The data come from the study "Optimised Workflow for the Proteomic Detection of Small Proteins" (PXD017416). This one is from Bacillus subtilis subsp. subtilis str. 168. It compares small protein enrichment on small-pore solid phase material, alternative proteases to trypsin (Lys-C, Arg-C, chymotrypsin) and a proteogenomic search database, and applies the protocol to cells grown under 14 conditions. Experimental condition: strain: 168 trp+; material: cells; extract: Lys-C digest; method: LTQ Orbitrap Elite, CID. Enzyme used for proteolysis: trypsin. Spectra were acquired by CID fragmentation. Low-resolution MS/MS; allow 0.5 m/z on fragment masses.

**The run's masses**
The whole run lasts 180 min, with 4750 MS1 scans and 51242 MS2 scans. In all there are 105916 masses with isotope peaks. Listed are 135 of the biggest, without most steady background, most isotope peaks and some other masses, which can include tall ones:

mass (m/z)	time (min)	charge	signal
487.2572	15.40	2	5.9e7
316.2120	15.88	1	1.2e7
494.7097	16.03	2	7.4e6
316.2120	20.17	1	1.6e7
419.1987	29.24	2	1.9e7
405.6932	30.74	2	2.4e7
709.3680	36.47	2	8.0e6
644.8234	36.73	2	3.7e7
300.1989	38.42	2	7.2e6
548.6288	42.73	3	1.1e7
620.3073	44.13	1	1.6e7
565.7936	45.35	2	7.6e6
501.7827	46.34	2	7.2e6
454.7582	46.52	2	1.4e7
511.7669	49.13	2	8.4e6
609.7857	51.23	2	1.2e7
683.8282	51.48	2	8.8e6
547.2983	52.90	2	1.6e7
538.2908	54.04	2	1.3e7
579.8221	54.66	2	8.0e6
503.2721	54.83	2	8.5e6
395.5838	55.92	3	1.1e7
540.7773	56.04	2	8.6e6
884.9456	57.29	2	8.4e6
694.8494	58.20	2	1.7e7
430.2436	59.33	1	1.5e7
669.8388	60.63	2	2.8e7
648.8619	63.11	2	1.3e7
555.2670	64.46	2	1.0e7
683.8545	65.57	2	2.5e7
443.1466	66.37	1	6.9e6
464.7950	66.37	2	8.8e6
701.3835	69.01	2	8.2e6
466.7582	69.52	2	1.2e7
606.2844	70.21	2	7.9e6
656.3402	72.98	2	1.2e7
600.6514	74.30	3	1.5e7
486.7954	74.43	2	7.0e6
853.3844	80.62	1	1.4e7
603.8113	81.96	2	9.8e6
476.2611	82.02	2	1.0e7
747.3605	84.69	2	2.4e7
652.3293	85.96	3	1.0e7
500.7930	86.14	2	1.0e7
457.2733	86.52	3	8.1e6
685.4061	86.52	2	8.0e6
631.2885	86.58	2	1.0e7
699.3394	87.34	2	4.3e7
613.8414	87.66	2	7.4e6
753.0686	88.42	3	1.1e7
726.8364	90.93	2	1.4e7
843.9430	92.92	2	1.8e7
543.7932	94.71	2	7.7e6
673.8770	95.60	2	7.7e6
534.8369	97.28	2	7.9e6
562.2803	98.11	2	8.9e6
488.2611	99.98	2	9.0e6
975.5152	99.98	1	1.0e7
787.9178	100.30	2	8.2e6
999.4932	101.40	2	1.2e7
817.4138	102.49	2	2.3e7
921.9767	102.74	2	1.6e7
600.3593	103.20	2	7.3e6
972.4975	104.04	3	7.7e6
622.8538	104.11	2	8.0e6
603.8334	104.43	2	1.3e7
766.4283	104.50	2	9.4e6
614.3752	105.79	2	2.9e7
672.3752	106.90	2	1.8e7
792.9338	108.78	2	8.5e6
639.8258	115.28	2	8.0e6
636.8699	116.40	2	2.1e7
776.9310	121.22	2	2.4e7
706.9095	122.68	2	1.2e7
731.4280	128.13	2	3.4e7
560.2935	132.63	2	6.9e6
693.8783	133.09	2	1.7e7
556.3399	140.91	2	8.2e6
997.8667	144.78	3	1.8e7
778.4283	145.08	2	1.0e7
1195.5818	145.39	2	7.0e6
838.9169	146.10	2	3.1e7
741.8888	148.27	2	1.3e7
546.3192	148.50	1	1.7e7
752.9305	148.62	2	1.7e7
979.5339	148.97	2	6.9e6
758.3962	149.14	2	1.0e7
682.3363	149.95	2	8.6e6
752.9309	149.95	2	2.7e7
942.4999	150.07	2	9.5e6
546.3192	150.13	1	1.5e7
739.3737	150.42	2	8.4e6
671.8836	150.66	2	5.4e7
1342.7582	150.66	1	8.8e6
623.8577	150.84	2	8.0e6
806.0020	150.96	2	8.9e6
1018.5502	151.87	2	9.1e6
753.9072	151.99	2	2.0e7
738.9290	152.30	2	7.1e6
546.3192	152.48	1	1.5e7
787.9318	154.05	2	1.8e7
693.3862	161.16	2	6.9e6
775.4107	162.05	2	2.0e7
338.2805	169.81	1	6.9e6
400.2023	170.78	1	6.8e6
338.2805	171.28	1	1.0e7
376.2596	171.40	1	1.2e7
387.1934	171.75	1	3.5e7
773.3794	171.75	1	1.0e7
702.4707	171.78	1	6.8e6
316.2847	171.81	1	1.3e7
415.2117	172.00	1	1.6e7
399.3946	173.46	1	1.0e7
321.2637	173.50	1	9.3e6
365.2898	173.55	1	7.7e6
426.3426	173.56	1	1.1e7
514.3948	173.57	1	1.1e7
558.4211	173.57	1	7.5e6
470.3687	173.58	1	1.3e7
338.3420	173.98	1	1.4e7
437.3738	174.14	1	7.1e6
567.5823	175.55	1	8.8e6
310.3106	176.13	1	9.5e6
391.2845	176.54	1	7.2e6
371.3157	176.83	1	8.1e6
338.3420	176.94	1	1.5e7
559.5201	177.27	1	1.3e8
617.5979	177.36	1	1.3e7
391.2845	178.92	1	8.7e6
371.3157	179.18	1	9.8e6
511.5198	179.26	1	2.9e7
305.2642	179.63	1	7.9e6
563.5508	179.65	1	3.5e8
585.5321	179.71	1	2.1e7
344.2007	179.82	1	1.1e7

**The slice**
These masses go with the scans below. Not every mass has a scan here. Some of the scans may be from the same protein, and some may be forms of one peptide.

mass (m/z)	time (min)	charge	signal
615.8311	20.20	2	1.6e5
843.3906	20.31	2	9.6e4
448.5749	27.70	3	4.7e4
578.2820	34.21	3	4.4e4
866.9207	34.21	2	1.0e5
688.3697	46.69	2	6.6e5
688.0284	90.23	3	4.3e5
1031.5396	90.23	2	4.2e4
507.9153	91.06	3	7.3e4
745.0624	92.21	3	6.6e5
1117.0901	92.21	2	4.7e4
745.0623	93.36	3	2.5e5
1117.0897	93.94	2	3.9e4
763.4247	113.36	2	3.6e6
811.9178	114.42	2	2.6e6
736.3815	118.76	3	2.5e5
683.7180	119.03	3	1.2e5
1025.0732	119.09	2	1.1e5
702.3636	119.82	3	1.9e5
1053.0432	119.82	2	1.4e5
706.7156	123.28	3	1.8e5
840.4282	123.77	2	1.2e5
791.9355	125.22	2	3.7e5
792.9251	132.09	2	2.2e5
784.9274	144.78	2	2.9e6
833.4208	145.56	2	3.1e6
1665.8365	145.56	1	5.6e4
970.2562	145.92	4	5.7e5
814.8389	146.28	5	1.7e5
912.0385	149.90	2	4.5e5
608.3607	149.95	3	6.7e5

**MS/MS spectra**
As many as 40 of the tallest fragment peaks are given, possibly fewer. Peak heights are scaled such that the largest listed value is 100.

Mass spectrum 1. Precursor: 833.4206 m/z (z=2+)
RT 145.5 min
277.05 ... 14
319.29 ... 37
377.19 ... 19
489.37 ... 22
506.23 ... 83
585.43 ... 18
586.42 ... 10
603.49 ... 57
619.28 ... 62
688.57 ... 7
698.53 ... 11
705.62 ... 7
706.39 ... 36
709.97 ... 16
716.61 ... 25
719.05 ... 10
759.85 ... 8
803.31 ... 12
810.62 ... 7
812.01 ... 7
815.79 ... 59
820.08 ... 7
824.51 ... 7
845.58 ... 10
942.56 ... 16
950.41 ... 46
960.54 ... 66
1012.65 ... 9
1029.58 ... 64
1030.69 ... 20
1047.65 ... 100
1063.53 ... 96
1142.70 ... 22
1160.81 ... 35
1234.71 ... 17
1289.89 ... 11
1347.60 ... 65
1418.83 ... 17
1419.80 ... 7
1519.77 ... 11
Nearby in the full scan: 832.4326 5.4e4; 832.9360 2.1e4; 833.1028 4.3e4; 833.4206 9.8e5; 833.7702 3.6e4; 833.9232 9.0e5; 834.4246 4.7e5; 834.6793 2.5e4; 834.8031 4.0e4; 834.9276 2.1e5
Ions assigned: y3 = 319.29; y5 = 489.37; y6 = 603.49; y7 = 716.61; y8 = 845.58; y9 = 960.54; y10 = 1047.65; y11 = 1160.81; y12 = 1289.89; y13²⁺ = 719.05; b3 = 377.19; b4 = 506.23; b5 = 619.28; b6 = 706.39; b8 = 950.41; b9 = 1063.53; b11 = 1234.71; b12 = 1347.60; b13 = 1418.83; b14 = 1519.77; y6-H2O = 585.43; y7-H2O = 698.53; y9-H2O = 942.56; y11-H2O = 1142.70; y13-H2O²⁺ = 709.97; b6-H2O = 688.57; b7-H2O = 803.31; prec-H2O²⁺ = 824.51
Candidate sequences:
* (carb)-SVFEISDEINGLATK [good]

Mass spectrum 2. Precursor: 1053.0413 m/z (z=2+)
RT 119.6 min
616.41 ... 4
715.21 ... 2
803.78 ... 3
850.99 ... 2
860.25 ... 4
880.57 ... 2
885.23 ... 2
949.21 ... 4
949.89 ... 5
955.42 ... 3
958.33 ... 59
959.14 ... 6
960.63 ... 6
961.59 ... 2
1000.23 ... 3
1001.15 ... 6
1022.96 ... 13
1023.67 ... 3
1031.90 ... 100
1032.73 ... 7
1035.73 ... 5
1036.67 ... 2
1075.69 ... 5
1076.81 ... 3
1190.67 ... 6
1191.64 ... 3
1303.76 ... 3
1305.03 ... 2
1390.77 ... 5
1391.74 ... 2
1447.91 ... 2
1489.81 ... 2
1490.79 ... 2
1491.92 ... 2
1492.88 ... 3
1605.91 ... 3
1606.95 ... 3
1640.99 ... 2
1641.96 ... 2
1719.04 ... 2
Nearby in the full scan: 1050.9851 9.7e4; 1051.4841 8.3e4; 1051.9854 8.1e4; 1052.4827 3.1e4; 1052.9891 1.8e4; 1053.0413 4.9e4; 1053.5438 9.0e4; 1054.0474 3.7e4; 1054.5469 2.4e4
Ions assigned: y5 = 616.41; y8 = 960.63; y9 = 1075.69; y10 = 1190.67; y11 = 1303.76; y12 = 1390.77; y13 = 1491.92; y14 = 1605.91; y15 = 1719.04; y15²⁺ = 860.25; y17²⁺ = 958.33; b13 = 1489.81; y8 iso1 = 961.59; y9 iso1 = 1076.81; y10 iso1 = 1191.64; y12 iso1 = 1391.74; b13 iso1 = 1490.79; y14 iso1 = 1606.95
Candidate sequences:
* (carb)-FPVLNTSIDDKTDEVIQK [good]

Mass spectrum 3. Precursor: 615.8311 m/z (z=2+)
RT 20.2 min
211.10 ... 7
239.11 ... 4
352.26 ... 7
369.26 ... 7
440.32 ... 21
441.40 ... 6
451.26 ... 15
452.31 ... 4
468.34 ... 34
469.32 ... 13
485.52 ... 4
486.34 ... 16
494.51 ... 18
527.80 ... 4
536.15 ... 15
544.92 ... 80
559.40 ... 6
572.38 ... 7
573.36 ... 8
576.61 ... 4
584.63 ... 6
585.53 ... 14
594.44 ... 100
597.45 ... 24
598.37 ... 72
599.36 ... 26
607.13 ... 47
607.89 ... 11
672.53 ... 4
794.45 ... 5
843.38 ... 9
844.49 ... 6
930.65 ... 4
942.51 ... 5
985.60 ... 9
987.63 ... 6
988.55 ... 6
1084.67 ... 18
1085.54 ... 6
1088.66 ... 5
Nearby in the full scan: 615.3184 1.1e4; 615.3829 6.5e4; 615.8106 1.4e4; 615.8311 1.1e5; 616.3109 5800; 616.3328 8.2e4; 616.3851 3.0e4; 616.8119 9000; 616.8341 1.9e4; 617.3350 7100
Ions assigned: y6 = 672.53; y8 = 843.38; y9 = 930.65; y10 = 987.63; y10²⁺ = 494.51; y11 = 1088.66; y11²⁺ = 544.92; b6 = 559.40; b10 = 985.60; b11 = 1084.67; y11-H2O²⁺ = 536.15; prec-H2O²⁺ = 607.13; y8 iso1 = 844.49; b11 iso1 = 1085.54
Candidate sequences:
* (carb)-VTGSGNNGRVVK [good]

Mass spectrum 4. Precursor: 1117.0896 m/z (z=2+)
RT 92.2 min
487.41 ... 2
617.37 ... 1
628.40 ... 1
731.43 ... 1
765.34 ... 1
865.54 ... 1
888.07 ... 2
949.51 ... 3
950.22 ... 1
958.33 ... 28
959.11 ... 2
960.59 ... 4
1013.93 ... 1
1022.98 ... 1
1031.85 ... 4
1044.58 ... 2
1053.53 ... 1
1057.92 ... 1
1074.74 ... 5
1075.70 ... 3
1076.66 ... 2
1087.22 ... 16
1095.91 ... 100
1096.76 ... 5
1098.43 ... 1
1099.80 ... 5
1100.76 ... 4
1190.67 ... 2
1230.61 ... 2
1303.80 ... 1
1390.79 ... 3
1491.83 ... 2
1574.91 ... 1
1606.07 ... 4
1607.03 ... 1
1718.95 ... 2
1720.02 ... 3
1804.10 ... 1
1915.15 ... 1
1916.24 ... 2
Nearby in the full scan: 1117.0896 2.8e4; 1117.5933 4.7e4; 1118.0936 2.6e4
Compared with scan 2, this peptide measures about 128.10 Da heavier. The peaks in common include scan 2's y8, y10, y12, y13, y14 and y17²⁺.
Ions assigned: y6 = 731.43; y8 = 960.59; y10 = 1190.67; y12 = 1390.79; y13 = 1491.83; y14 = 1606.07; y17²⁺ = 958.33; y18²⁺ = 1031.85; y14 iso1 = 1607.03
Candidate sequences:
* (carb)-KFPVLNTSIDDKTDEVIQK [fair]
* K(carb)FPVLNTSIDDKTDEVIQK [speculative]
The doubt is over which residue is modified.

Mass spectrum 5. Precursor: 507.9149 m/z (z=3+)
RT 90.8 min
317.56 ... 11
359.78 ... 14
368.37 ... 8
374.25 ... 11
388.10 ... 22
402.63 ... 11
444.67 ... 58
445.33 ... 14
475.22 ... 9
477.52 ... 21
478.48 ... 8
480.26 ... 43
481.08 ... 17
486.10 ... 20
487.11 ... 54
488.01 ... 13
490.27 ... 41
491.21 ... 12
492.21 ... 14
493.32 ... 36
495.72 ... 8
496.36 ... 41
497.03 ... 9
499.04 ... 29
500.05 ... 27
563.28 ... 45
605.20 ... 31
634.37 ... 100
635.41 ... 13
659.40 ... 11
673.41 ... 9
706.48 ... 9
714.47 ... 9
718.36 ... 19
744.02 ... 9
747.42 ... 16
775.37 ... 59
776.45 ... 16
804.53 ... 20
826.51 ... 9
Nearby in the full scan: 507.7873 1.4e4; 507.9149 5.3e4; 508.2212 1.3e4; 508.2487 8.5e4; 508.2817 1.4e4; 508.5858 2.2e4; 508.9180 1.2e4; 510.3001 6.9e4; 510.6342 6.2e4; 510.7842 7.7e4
Ions assigned: y4 = 492.21; y5 = 563.28; y6 = 634.37; y7 = 747.42; y7²⁺ = 374.25; y8 = 804.53; y8²⁺ = 402.63; b4 = 605.20; b5 = 718.36; b5²⁺ = 359.78; b6 = 775.37; b7²⁺ = 444.67; b8²⁺ = 480.26; y4-NH3 = 475.22; y6 iso1 = 635.41; b6 iso1 = 776.45
Candidate sequences:
* (carb)-HYFNIGIAADTEK [fair]

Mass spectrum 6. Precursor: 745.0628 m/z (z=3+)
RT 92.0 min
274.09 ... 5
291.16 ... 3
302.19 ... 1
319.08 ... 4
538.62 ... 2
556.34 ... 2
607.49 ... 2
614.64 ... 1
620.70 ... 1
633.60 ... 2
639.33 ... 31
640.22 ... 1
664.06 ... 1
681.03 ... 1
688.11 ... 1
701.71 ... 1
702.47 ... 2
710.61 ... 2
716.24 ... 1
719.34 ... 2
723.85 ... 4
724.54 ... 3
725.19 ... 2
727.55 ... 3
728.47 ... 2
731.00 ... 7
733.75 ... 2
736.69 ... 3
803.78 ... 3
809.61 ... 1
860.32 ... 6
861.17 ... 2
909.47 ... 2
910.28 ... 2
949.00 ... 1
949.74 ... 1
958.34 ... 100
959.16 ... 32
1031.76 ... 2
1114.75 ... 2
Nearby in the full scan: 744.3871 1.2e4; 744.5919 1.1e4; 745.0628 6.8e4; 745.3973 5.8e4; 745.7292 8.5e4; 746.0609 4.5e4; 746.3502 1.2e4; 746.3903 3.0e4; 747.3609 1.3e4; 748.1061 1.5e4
Ions assigned: y14²⁺ = 803.78; y15²⁺ = 860.32; y17²⁺ = 958.34; y17³⁺ = 639.33; b2 = 319.08; b6-H2O = 724.54; a2 = 291.16
Candidate sequences:
* (carb)-KFPVLNTSIDDKTDEVIQK [fair]
* K(carb)FPVLNTSIDDKTDEVIQK [speculative]
The doubt is over which residue is modified.

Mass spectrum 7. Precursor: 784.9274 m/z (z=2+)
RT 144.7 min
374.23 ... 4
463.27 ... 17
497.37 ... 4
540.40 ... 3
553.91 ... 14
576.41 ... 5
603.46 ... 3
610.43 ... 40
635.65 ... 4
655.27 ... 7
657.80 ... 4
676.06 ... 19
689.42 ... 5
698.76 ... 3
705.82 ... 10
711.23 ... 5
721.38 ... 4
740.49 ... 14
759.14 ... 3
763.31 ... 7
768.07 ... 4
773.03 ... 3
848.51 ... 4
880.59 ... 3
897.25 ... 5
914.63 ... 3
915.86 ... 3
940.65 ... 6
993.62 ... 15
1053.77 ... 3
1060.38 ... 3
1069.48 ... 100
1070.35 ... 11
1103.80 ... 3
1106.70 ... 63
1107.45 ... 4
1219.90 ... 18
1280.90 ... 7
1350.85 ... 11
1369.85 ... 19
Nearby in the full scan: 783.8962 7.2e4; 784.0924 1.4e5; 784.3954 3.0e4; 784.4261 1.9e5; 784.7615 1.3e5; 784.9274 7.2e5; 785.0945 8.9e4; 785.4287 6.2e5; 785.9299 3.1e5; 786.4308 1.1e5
Ions assigned: y4 = 463.27; y5 = 576.41; y6 = 689.42; y8 = 914.63; y12 = 1369.85; b4 = 540.40; b5 = 655.27; b7 = 880.59; b8 = 993.62; b8²⁺ = 497.37; b9 = 1106.70; b9²⁺ = 553.91; b10 = 1219.90; b10²⁺ = 610.43; b11 = 1350.85; b11²⁺ = 676.06; b12²⁺ = 740.49
Candidate sequences:
* (carb)-RLLNDPQLILMEA [fair]

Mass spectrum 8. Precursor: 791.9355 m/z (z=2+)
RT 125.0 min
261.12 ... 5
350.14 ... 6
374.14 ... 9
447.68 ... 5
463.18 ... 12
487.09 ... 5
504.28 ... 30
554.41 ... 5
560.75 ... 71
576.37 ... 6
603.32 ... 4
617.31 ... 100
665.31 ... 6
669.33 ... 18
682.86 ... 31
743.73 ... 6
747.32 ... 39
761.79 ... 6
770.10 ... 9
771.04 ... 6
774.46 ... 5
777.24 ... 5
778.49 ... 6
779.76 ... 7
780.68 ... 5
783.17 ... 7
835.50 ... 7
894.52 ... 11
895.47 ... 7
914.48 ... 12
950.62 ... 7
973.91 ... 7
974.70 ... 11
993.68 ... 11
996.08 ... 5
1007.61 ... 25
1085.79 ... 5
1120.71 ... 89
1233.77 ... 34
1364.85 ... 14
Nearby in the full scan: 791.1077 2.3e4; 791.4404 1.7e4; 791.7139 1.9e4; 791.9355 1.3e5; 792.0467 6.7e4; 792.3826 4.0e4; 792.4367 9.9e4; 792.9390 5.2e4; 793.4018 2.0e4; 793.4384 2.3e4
Ions assigned: y3 = 350.14; y4 = 463.18; y5 = 576.37; y8 = 914.48; b4 = 554.41; b5 = 669.33; b7 = 894.52; b8 = 1007.61; b8²⁺ = 504.28; b9 = 1120.71; b9²⁺ = 560.75; b10 = 1233.77; b10²⁺ = 617.31; b11 = 1364.85; b11²⁺ = 682.86; b12²⁺ = 747.32; prec-H2O²⁺ = 783.17; b7 iso1 = 895.47
Candidate sequences:
* (cam)-RLLNDPQLILMEA [tentative]

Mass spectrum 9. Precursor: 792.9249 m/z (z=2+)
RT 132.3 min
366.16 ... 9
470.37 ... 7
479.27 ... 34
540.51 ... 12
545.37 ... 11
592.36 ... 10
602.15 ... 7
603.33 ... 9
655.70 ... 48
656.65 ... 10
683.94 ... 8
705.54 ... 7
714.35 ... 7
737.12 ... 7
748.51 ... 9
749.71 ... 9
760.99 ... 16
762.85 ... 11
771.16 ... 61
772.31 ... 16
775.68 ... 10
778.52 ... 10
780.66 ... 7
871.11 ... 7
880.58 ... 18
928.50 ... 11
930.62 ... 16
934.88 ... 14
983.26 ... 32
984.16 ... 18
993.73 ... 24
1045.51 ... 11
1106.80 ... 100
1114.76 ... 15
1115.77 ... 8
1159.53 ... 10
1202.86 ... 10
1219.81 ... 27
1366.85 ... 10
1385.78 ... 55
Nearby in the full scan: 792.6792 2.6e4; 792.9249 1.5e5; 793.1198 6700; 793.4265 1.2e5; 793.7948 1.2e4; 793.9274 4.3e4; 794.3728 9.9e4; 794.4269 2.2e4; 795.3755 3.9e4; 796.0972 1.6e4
Ions assigned: y3 = 366.16; y4 = 479.27; y5 = 592.36; y6 = 705.54; y8 = 930.62; y9 = 1045.51; y10 = 1159.53; y12 = 1385.78; b4 = 540.51; b5 = 655.70; b7 = 880.58; b8 = 993.73; b9 = 1106.80; b10 = 1219.81; b11 = 1366.85; b11²⁺ = 683.94; b12²⁺ = 748.51; b10-NH3 = 1202.86; b5 iso1 = 656.65
Candidate sequences:
* (carb)-RLLNDPQLILM(ox)EA [fair]

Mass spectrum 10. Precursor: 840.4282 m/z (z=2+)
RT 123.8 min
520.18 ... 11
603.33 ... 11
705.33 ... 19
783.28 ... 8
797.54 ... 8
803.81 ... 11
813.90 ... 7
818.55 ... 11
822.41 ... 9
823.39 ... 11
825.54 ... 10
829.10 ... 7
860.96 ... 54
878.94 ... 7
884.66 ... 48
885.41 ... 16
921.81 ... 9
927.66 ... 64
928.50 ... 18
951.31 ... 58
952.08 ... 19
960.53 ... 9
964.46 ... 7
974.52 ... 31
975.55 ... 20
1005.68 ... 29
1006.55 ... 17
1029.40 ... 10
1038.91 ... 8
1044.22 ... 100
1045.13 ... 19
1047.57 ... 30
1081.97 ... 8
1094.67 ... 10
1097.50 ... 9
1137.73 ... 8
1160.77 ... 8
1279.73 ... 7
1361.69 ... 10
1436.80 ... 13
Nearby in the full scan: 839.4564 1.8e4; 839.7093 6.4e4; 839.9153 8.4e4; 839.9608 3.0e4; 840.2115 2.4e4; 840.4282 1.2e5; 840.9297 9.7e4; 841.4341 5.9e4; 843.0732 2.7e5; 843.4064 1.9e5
Ions assigned: y6 = 603.33; y9 = 960.53; y10 = 1047.57; y11 = 1160.77; y13 = 1436.80; b4 = 520.18; b8 = 964.46; b12 = 1361.69
Candidate sequences:
* (cam)-SVFEISDEINGLATK [speculative]

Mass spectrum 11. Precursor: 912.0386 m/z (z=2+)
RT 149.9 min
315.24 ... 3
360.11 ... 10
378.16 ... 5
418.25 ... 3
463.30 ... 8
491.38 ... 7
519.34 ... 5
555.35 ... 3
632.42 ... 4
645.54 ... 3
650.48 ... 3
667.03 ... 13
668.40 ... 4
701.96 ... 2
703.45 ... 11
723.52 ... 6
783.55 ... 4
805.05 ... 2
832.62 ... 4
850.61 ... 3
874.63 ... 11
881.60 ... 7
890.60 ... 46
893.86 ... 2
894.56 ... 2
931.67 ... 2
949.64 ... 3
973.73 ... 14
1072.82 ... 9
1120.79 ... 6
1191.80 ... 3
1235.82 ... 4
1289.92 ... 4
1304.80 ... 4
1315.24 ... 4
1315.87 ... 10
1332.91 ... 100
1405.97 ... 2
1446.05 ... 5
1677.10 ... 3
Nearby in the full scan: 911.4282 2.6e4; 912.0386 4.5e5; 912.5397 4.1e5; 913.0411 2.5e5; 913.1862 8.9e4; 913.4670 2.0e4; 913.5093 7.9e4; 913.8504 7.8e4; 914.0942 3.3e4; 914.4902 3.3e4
Ions assigned: y4 = 418.25; y5 = 519.34; y6 = 632.42; y7 = 703.45; y8 = 874.63; y9 = 973.73; y10 = 1072.82; y11 = 1235.82; y12 = 1332.91; y12²⁺ = 667.03; y13 = 1446.05; y14²⁺ = 805.05; b3 = 378.16; b4 = 491.38; b7 = 850.61; b8 = 949.64; b9 = 1120.79; b10 = 1191.80; b11 = 1304.80; b12 = 1405.97; b15 = 1677.10; y12-NH3 = 1315.87; b3-H2O = 360.11; b7-H2O = 832.62; b8-H2O = 931.67; a4 = 463.30
Candidate sequences:
* LTYLPYVVK(carb)ALTSALK [good]

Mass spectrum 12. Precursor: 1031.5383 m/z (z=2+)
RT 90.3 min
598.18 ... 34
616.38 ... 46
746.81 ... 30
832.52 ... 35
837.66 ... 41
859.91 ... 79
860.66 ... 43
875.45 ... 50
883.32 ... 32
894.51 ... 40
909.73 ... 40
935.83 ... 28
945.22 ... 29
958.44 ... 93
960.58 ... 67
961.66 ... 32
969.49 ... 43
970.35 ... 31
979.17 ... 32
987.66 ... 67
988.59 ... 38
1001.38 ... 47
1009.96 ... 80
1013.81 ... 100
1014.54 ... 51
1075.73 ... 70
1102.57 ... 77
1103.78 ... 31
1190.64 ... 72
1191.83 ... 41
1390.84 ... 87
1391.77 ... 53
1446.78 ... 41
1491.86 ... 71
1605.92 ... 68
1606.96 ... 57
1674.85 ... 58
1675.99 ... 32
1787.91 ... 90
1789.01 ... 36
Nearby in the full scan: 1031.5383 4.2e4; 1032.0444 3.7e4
Compared with scan 2, this peptide measures about 43.01 Da lighter. Shared peaks include that scan's y5, y8, y9, y10, y12, y13, y14 and y15²⁺. Moved by the same mass: scan 2's b13 to 1446.78.
Ions assigned: y5 = 616.38; y7 = 832.52; y8 = 960.58; y9 = 1075.73; y10 = 1190.64; y12 = 1390.84; y13 = 1491.86; y13²⁺ = 746.81; y14 = 1605.92; y15²⁺ = 859.91; y16²⁺ = 909.73; b9 = 987.66; b10 = 1102.57; b13 = 1446.78; b15 = 1674.85; b16 = 1787.91; b16²⁺ = 894.51; y8 iso1 = 961.66; b9 iso1 = 988.59; y10 iso1 = 1191.83; y12 iso1 = 1391.77; y14 iso1 = 1606.96; b15 iso1 = 1675.99; b16 iso1 = 1789.01
Candidate sequences:
* FPVLNTSIDDKTDEVIQK [firm]

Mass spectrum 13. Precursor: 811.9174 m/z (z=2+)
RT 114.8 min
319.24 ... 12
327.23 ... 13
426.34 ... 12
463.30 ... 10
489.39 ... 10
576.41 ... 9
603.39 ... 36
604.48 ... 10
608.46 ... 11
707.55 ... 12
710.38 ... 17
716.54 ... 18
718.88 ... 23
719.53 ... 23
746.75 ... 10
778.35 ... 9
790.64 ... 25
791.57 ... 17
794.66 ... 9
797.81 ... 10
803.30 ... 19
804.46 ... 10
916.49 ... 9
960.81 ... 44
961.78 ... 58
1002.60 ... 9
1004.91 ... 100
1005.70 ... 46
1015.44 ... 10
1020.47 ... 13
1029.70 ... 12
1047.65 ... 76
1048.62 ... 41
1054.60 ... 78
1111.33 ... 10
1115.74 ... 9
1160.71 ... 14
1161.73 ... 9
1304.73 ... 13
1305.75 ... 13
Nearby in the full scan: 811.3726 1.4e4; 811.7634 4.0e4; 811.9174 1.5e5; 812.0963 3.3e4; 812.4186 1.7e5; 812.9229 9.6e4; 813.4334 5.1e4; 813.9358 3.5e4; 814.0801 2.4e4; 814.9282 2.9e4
Compared with scan 1, the neutral mass is about 43.01 Da lighter. The peaks in common include that scan's y3, y5, y6, y7, y9, y10, y11 and y13²⁺. Shifted by that mass: that scan's b4 to 463.30, b5 to 576.41, b9 to 1020.47, b12 to 1304.73.
Ions assigned: y3 = 319.24; y5 = 489.39; y6 = 603.39; y7 = 716.54; y9 = 960.81; y10 = 1047.65; y11 = 1160.71; y13²⁺ = 718.88; b4 = 463.30; b5 = 576.41; b7 = 778.35; b9 = 1020.47; b12 = 1304.73; y10-H2O = 1029.70; b9-H2O = 1002.60; prec-H2O²⁺ = 803.30; y6 iso1 = 604.48; y10 iso1 = 1048.62; y11 iso1 = 1161.73; b12 iso1 = 1305.75
Candidate sequences:
* SVFEISDEINGLATK [firm]

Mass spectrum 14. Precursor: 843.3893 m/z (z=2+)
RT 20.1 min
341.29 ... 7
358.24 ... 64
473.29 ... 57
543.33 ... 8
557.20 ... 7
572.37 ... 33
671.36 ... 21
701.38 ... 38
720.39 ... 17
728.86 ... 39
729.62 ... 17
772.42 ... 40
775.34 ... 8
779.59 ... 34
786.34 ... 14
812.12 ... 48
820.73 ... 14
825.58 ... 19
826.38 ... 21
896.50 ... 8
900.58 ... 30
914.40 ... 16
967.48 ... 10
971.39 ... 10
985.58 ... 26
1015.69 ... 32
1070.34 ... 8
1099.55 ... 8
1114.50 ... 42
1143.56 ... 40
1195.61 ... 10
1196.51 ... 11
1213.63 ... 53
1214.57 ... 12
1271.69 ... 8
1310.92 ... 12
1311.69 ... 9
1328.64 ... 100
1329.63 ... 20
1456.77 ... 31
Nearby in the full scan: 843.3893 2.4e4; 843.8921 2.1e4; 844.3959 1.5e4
Ions assigned: y4 = 473.29; y5 = 572.37; y6 = 701.38; y7 = 772.42; y8 = 900.58; y9 = 1015.69; y10 = 1143.56; y11 = 1271.69; y12 = 1328.64; y14 = 1456.77; y14²⁺ = 728.86; y15²⁺ = 779.59; b6 = 543.33; b7 = 671.36; b8 = 786.34; b9 = 914.40; b10 = 985.58; b11 = 1114.50; b12 = 1213.63; b9-H2O = 896.50; b10-H2O = 967.48; b12-H2O = 1195.61; b12-NH3 = 1196.51; y3 or b4 = 358.24; b12 iso1 = 1214.57; y12 iso1 = 1329.63
Candidate sequences:
* (cam)-ATGAGQQDQAEVDPNK [good]

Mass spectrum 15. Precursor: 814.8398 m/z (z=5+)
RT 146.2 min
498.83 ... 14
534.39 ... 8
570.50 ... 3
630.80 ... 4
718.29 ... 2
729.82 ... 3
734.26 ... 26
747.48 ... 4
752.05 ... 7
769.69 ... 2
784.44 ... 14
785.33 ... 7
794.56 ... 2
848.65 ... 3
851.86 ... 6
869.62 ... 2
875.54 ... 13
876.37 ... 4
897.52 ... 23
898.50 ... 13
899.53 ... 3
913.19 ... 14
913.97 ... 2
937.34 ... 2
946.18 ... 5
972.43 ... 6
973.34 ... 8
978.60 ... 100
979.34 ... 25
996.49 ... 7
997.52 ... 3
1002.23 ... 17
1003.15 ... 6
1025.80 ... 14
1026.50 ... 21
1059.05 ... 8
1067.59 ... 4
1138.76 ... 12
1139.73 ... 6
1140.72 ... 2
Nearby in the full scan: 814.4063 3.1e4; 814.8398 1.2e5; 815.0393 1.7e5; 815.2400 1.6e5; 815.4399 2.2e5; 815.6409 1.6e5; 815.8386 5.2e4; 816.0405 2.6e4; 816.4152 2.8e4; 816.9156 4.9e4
Ions assigned: y24³⁺ = 875.54; y25³⁺ = 913.19; y28³⁺ = 1002.23; y29³⁺ = 1025.80; b7 = 784.44; b8 = 897.52; b9 = 996.49; b9²⁺ = 498.83; b10 = 1067.59; b10²⁺ = 534.39; b11 = 1138.76; y27³⁺ or b9-H2O = 978.60; b7 iso1 = 785.33; b8 iso1 = 898.50; b9 iso1 = 997.52; b11 iso1 = 1139.73
Candidate sequences:
* (carb)-AIVRDGEIVAAPVLALSLSFDHRMIDGATAQNALNHIK [speculative]

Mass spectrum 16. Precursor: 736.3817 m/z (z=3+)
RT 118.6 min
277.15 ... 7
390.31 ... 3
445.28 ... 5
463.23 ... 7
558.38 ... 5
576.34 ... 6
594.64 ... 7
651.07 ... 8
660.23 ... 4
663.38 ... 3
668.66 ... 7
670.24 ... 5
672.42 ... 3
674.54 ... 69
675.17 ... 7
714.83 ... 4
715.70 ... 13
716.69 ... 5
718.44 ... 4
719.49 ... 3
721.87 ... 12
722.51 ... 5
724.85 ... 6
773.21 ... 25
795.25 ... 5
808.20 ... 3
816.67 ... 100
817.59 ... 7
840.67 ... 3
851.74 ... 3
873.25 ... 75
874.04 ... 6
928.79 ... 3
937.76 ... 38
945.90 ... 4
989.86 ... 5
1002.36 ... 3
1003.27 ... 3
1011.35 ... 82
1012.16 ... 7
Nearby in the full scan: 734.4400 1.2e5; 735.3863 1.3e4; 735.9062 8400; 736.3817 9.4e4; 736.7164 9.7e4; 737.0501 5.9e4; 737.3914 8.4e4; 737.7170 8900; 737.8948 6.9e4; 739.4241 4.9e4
Ions assigned: y12²⁺ = 651.07; y13²⁺ = 715.70; y14²⁺ = 773.21; y15²⁺ = 816.67; y16²⁺ = 873.25; y17²⁺ = 937.76; y18²⁺ = 1011.35; y18³⁺ = 674.54; b4 = 463.23; b5 = 576.34; b6 = 663.38; b4-H2O = 445.28; b5-H2O = 558.38
Candidate sequences:
* SVFEISDEINGLATK(carb)AREGK [speculative]

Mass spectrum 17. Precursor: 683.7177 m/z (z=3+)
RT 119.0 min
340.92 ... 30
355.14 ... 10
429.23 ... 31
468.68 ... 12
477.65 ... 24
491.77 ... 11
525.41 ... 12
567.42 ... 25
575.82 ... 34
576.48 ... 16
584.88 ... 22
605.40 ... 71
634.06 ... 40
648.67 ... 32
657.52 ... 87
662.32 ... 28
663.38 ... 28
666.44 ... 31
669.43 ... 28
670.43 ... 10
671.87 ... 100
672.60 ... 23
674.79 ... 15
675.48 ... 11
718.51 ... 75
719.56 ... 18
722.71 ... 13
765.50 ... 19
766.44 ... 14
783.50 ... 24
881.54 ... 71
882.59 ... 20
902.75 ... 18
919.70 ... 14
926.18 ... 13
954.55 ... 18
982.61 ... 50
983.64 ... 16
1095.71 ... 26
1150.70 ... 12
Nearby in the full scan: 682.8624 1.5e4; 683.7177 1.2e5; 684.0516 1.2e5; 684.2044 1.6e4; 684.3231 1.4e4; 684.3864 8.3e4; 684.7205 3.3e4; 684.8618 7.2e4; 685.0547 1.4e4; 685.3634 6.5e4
Ions assigned: y5 = 605.40; y6 = 718.51; y7 = 881.54; y8 = 982.61; y8²⁺ = 491.77; y9 = 1095.71; y10²⁺ = 634.06; b9 = 954.55; b9²⁺ = 477.65; b11²⁺ = 584.88; b12²⁺ = 666.44; b8-H2O = 765.50; b10-H2O²⁺ = 525.41; b11-H2O = 1150.70; b11-H2O²⁺ = 575.82; b12-H2O²⁺ = 657.52; b16²⁺ or y16-H2O²⁺ = 902.75; y6 iso1 = 719.56; y7 iso1 = 882.59; y8 iso1 = 983.64
Candidate sequences:
* QVAADQGIK(carb)LTYLPYVVK [tentative]

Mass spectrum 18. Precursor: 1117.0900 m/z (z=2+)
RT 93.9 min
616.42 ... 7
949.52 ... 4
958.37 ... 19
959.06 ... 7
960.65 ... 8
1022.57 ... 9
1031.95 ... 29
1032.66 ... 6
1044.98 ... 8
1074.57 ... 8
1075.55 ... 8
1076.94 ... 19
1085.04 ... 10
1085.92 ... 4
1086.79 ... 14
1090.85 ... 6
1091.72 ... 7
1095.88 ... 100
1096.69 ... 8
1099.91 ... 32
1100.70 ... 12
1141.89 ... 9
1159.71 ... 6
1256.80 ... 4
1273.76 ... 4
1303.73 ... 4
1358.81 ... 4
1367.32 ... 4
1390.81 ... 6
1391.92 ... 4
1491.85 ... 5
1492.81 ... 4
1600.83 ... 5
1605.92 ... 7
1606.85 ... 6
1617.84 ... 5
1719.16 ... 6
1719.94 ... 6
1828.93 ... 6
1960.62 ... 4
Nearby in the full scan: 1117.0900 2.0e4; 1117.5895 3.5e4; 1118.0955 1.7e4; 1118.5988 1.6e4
Against scan 2, the neutral mass is about 128.10 Da heavier. Shared peaks include scan 2's y5, y8, y11, y12, y13, y14 and y17²⁺. Shifted by that mass: scan 2's b13 to 1617.84 (b14 here).
Ions assigned: y5 = 616.42; y8 = 960.65; y11 = 1303.73; y12 = 1390.81; y13 = 1491.85; y14 = 1605.92; y17²⁺ = 958.37; y18²⁺ = 1031.95; b11 = 1273.76; b14 = 1617.84; y18-H2O²⁺ = 1022.57; b11-NH3 = 1256.80; b14-NH3 = 1600.83; b16-NH3 = 1828.93; y12 iso1 = 1391.92; y13 iso1 = 1492.81; y14 iso1 = 1606.85
Candidate sequences:
* (carb)-KFPVLNTSIDDKTDEVIQK [fair]
* K(carb)FPVLNTSIDDKTDEVIQK [speculative]
The doubt is over which residue is modified.

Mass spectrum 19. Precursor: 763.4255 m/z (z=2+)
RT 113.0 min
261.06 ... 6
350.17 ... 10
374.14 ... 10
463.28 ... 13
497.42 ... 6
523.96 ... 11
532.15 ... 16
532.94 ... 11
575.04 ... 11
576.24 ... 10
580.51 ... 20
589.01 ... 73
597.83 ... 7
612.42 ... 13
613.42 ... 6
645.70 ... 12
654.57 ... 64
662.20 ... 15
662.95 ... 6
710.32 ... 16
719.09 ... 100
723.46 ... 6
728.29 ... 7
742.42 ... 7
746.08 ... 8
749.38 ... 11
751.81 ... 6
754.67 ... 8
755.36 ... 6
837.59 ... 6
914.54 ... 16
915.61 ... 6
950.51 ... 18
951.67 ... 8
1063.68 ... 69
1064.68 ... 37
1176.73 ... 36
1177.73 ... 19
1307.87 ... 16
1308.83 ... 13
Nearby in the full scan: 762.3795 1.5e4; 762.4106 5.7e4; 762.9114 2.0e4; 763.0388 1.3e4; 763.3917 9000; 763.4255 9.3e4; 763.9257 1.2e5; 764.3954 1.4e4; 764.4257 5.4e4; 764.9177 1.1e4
Ions assigned: y3 = 350.17; y4 = 463.28; y8 = 914.54; b4 = 497.42; b5 = 612.42; b7 = 837.59; b8 = 950.51; b9 = 1063.68; b10 = 1176.73; b10²⁺ = 589.01; b11 = 1307.87; b11²⁺ = 654.57; b12²⁺ = 719.09; prec-H2O²⁺ = 754.67; b5 iso1 = 613.42; y8 iso1 = 915.61; b8 iso1 = 951.67; b9 iso1 = 1064.68; b10 iso1 = 1177.73; b11 iso1 = 1308.83
Candidate sequences:
* RLLNDPQLILMEA [firm]

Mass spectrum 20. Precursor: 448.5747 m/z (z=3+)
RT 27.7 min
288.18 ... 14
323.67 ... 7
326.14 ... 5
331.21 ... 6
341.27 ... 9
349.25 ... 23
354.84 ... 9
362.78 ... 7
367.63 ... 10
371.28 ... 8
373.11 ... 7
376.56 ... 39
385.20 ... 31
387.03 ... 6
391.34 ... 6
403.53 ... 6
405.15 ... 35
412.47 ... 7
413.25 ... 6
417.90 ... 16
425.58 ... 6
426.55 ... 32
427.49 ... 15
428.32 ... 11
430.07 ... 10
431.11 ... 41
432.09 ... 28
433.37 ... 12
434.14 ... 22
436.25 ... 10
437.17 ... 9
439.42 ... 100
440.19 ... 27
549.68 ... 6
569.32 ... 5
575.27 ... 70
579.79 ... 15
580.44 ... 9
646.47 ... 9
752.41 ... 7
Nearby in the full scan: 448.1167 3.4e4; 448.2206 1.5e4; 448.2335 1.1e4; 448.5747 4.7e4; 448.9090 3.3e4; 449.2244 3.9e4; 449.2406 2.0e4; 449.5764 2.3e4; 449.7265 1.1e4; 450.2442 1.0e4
Ions assigned: nothing assigned
Candidate sequences: no reliable match

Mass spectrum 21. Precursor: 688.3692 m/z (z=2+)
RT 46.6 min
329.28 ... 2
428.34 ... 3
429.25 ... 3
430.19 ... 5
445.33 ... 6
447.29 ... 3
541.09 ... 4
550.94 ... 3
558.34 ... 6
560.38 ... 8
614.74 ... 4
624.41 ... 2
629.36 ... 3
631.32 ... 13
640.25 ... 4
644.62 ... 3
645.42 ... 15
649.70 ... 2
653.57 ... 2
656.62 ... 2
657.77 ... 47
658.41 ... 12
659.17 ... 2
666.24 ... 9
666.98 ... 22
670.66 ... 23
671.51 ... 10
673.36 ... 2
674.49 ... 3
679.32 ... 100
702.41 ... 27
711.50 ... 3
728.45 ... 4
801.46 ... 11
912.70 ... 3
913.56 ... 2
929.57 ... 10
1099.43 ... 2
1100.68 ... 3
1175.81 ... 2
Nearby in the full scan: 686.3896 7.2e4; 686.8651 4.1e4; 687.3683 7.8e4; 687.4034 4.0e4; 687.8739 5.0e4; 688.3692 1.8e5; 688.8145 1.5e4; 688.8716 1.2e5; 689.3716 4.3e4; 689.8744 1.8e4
Ions assigned: y4 = 445.33; y5 = 560.38; y6 = 631.32; y7 = 702.41; y8 = 801.46; y9 = 929.57; y10 = 1100.68; y10²⁺ = 550.94; y11²⁺ = 624.41; b3 = 447.29; b5 = 674.49; y4-NH3 = 428.34; b3-NH3 = 430.19; b4-NH3 = 558.34; b6-NH3 = 728.45; prec-H2O²⁺ = 679.32
Candidate sequences:
* QFK(carb)QVAADQGIK [good]

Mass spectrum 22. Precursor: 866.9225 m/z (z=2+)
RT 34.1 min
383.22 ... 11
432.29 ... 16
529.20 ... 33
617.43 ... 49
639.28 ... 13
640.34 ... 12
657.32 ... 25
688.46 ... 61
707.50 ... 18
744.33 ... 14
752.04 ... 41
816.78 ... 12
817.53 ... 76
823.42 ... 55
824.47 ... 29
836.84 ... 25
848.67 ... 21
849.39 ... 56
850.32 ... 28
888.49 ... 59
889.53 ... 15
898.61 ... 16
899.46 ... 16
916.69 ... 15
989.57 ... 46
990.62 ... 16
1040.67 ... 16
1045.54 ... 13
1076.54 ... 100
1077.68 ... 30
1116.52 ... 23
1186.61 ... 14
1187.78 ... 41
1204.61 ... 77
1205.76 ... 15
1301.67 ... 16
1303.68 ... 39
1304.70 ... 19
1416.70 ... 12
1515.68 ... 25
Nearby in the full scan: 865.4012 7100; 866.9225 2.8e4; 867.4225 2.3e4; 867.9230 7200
Ions assigned: y4 = 432.29; y6 = 617.43; y7 = 688.46; y8 = 817.53; y9 = 888.49; y10 = 989.57; y11 = 1076.54; y12 = 1204.61; y13 = 1303.68; y15²⁺ = 752.04; b5 = 529.20; b6 = 657.32; b7 = 744.33; b10 = 1045.54; b11 = 1116.52; b13 = 1301.67; b14 = 1416.70; b15 = 1515.68; y12-H2O = 1186.61; y14-H2O²⁺ = 707.50; b6-H2O = 639.28; y9 iso1 = 889.53; y10 iso1 = 990.62; y11 iso1 = 1077.68; y12 iso1 = 1205.76; y13 iso1 = 1304.70
Candidate sequences:
* TEAQVQSTAEAGQDVAK [firm]

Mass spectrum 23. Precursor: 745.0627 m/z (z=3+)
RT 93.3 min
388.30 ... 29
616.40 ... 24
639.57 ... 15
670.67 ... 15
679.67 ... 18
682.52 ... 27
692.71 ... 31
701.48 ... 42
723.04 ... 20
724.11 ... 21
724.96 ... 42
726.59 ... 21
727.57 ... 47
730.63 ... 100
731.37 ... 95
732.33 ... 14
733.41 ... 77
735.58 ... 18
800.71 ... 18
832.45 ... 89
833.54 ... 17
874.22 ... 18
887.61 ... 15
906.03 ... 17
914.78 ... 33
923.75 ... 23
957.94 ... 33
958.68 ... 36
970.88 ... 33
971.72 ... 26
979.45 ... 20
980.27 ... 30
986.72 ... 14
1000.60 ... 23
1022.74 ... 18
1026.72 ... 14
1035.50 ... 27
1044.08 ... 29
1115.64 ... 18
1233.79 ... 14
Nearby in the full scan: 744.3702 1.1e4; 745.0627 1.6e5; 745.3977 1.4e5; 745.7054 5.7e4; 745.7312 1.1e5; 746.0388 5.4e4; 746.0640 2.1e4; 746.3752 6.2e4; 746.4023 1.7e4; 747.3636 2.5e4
Against scan 12, the neutral mass is about 171.10 Da heavier. Recurring here: scan 12's y5 and y7. Shifted by that mass, divided by the ion's charge: that scan's b16²⁺ to 980.27 (b17²⁺ here).
Ions assigned: y3 = 388.30; y5 = 616.40; y6 = 731.37; y7 = 832.45; y17²⁺ = 979.45; b8 = 887.61; b9 = 1000.60; b10 = 1115.64; b12²⁺ = 701.48; b15²⁺ = 874.22; b16²⁺ = 923.75; b17²⁺ = 980.27; b18-NH3²⁺ or b18-H2O²⁺ = 1035.50; b18²⁺ or y18-H2O²⁺ = 1044.08; y6 iso1 = 732.33; y7 iso1 = 833.54
Candidate sequences:
* KFPVLNTSIDDK(carb)TDEVIQK [good]

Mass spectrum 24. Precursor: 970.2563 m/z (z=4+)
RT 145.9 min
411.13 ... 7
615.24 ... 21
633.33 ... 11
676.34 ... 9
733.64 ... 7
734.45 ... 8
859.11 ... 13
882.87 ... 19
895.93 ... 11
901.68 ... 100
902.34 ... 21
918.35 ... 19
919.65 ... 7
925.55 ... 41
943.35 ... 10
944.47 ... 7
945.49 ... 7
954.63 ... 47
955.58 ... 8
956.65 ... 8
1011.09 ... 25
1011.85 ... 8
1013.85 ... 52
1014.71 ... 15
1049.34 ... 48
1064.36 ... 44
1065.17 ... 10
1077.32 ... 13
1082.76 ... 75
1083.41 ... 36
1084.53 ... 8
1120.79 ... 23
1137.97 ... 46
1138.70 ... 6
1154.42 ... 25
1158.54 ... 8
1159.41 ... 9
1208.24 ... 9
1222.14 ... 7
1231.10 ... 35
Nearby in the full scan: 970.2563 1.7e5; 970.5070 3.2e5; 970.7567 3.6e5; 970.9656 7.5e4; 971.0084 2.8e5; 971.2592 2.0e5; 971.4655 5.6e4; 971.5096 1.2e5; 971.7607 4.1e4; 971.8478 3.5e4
Ions assigned: y9 = 956.65; y14²⁺ = 733.64; y16²⁺ = 859.11; y19²⁺ = 1013.85; y19³⁺ = 676.34; y20²⁺ = 1064.36; y21²⁺ = 1137.97; y22²⁺ = 1231.10; y24³⁺ = 882.87; y25³⁺ = 901.68; y26³⁺ = 925.55; y27³⁺ = 954.63; y29³⁺ = 1011.09; y30³⁺ = 1049.34; y31³⁺ = 1082.76; b6 = 633.33; b7 = 734.45; b22²⁺ = 1138.70; b6-H2O = 615.24; b9-H2O = 943.35; b12-H2O = 1158.54; b12-NH3 = 1159.41
Candidate sequences:
* (carb)-GASC(cam)TITNIGSAGGQWFTPVINHPEVAILGIGRIAEK [speculative]

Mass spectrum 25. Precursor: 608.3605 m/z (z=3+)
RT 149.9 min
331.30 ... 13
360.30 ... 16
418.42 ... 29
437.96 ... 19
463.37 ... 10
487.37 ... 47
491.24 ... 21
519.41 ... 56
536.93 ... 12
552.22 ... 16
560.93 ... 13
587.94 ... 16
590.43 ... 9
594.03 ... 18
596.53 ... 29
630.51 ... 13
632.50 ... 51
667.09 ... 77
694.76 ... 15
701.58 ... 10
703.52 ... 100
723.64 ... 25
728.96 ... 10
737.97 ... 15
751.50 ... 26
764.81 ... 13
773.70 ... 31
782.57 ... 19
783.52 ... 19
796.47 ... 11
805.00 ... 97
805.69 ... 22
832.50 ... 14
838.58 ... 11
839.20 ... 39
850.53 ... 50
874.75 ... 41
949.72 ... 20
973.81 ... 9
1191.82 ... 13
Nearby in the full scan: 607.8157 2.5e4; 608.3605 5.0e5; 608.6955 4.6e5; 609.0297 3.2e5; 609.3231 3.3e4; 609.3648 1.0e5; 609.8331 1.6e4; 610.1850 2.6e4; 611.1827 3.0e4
Same neutral mass as scan 11, in a different charge state and at about the same time. Shared peaks include scan 11's y4, y5, y6, y7, y8, y9, y12²⁺ and y14²⁺.
Ions assigned: y3 = 331.30; y4 = 418.42; y5 = 519.41; y6 = 632.50; y7 = 703.52; y8 = 874.75; y8²⁺ = 437.96; y9 = 973.81; y9²⁺ = 487.37; y10²⁺ = 536.93; y12²⁺ = 667.09; y13²⁺ = 723.64; y14²⁺ = 805.00; b4 = 491.24; b6 = 751.50; b7 = 850.53; b8 = 949.72; b9²⁺ = 560.93; b10 = 1191.82; b10²⁺ = 596.53; b14²⁺ = 782.57; b15²⁺ = 839.20; b3-H2O = 360.30; b7-H2O = 832.50; b13-H2O²⁺ = 737.97; b14-H2O²⁺ = 773.70; a4 = 463.37
Candidate sequences:
* LTYLPYVVK(carb)ALTSALK [good]

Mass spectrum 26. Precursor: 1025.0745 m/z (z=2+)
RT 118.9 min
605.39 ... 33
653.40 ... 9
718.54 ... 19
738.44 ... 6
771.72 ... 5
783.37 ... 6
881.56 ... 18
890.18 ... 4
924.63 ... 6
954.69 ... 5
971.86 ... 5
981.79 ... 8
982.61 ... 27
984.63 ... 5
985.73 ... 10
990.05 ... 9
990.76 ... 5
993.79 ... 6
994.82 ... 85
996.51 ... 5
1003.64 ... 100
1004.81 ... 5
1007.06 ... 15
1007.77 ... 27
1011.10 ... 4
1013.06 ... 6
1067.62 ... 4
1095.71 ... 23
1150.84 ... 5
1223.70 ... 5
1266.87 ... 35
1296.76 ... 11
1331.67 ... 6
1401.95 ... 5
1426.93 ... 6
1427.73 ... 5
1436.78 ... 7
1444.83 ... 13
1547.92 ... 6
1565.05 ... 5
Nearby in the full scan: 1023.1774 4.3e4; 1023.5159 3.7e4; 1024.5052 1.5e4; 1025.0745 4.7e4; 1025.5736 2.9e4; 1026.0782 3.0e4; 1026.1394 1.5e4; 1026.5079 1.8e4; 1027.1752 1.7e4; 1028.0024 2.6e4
Ions assigned: y5 = 605.39; y6 = 718.54; y7 = 881.56; y8 = 982.61; y9 = 1095.71; y10 = 1266.87; y12 = 1436.78; y13 = 1565.05; b8 = 783.37; b9 = 954.69; b10 = 1067.62; b12 = 1331.67; b13 = 1444.83; y13-NH3 = 1547.92; b7-NH3 = 653.40; b13-H2O = 1426.93
Candidate sequences:
* QVAADQGIK(carb)LTYLPYVVK [good]

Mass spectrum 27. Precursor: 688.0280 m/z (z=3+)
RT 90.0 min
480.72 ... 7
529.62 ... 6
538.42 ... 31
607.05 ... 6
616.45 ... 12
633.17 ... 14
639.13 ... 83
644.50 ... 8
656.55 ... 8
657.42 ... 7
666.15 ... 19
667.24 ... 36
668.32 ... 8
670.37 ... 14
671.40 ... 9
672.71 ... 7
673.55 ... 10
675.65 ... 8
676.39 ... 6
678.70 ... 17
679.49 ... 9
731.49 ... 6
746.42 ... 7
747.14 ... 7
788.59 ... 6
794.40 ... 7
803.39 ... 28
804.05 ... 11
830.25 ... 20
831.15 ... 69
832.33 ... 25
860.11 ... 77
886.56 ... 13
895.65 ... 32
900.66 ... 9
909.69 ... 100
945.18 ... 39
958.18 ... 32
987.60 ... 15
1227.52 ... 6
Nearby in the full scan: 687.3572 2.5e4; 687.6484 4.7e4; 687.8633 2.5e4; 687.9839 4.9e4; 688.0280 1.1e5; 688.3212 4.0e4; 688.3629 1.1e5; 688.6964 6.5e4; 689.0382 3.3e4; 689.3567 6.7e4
The same neutral mass as scan 12, at another charge and at about the same time. Shared peaks include that scan's b9, y5, y13²⁺, y15²⁺ and y16²⁺.
Ions assigned: y5 = 616.45; y6 = 731.49; y8²⁺ = 480.72; y9²⁺ = 538.42; y13²⁺ = 746.42; y14²⁺ = 803.39; y15²⁺ = 860.11; y16²⁺ = 909.69; y17²⁺ = 958.18; y17³⁺ = 639.13; b9 = 987.60; b14²⁺ = 788.59; y14-H2O²⁺ = 794.40; y16-H2O²⁺ = 900.66
Candidate sequences:
* FPVLNTSIDDKTDEVIQK [firm]

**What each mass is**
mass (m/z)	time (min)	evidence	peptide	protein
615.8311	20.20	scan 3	(carb)-VTGSGNNGRVVK	pdhC
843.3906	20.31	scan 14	(cam)-ATGAGQQDQAEVDPNK	pdhC
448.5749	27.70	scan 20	unlabelled	-
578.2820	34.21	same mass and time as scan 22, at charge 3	TEAQVQSTAEAGQDVAK	pdhC
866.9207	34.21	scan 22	TEAQVQSTAEAGQDVAK	pdhC
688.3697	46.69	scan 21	QFK(carb)QVAADQGIK	pdhC
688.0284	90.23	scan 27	FPVLNTSIDDKTDEVIQK	pdhC
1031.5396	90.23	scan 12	FPVLNTSIDDKTDEVIQK	pdhC
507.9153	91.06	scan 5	(carb)-HYFNIGIAADTEK (uncertain)	pdhC, if the peptide is right
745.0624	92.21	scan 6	(carb)-KFPVLNTSIDDKTDEVIQK (site uncertain)	pdhC
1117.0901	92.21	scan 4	(carb)-KFPVLNTSIDDKTDEVIQK (site uncertain)	pdhC
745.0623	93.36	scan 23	KFPVLNTSIDDK(carb)TDEVIQK	pdhC
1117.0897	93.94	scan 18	(carb)-KFPVLNTSIDDKTDEVIQK (site uncertain)	pdhC
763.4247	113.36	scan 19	RLLNDPQLILMEA	pdhC
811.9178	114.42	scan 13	SVFEISDEINGLATK	pdhC
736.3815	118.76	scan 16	SVFEISDEINGLATK(carb)AREGK (only a guess)	pdhC, if the peptide is right
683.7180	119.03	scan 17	QVAADQGIK(carb)LTYLPYVVK (only a guess)	pdhC, if the peptide is right
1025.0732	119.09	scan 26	QVAADQGIK(carb)LTYLPYVVK	pdhC
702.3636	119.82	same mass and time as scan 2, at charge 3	(carb)-FPVLNTSIDDKTDEVIQK	pdhC
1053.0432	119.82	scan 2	(carb)-FPVLNTSIDDKTDEVIQK	pdhC
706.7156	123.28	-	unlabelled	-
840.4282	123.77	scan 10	(cam)-SVFEISDEINGLATK (only a guess)	pdhC, if the peptide is right
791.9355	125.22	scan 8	(cam)-RLLNDPQLILMEA (uncertain)	pdhC, if the peptide is right
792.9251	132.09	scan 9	(carb)-RLLNDPQLILM(ox)EA (uncertain)	pdhC, if the peptide is right
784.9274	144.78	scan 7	(carb)-RLLNDPQLILMEA (uncertain)	pdhC, if the peptide is right
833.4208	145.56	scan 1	(carb)-SVFEISDEINGLATK	pdhC
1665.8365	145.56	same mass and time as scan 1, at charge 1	(carb)-SVFEISDEINGLATK	pdhC
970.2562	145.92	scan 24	(carb)-GASC(cam)TITNIGSAGGQWFTPVINHPEVAILGIGRIAEK (only a guess)	pdhC, if the peptide is right
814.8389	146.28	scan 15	(carb)-AIVRDGEIVAAPVLALSLSFDHRMIDGATAQNALNHIK (only a guess)	pdhC, if the peptide is right
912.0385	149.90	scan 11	LTYLPYVVK(carb)ALTSALK	pdhC
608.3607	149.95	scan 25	LTYLPYVVK(carb)ALTSALK	pdhC

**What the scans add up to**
- Scans 1, 2, 3, 4, 6, 11, 12, 13, 14, 18, 19, 21, 22, 23, 25, 26 and 27: 10 peptides of Dihydrolipoyllysine-residue acetyltransferase component of pyruvate dehydrogenase complex (pdhC, P21883). These scans cover residues 97-113, 123-138, 160-171, 255-301, 328-342 and 430-442 of its 442 residues. Scans 5, 7, 8, 9, 10, 15, 16, 17 and 24 may belong here too.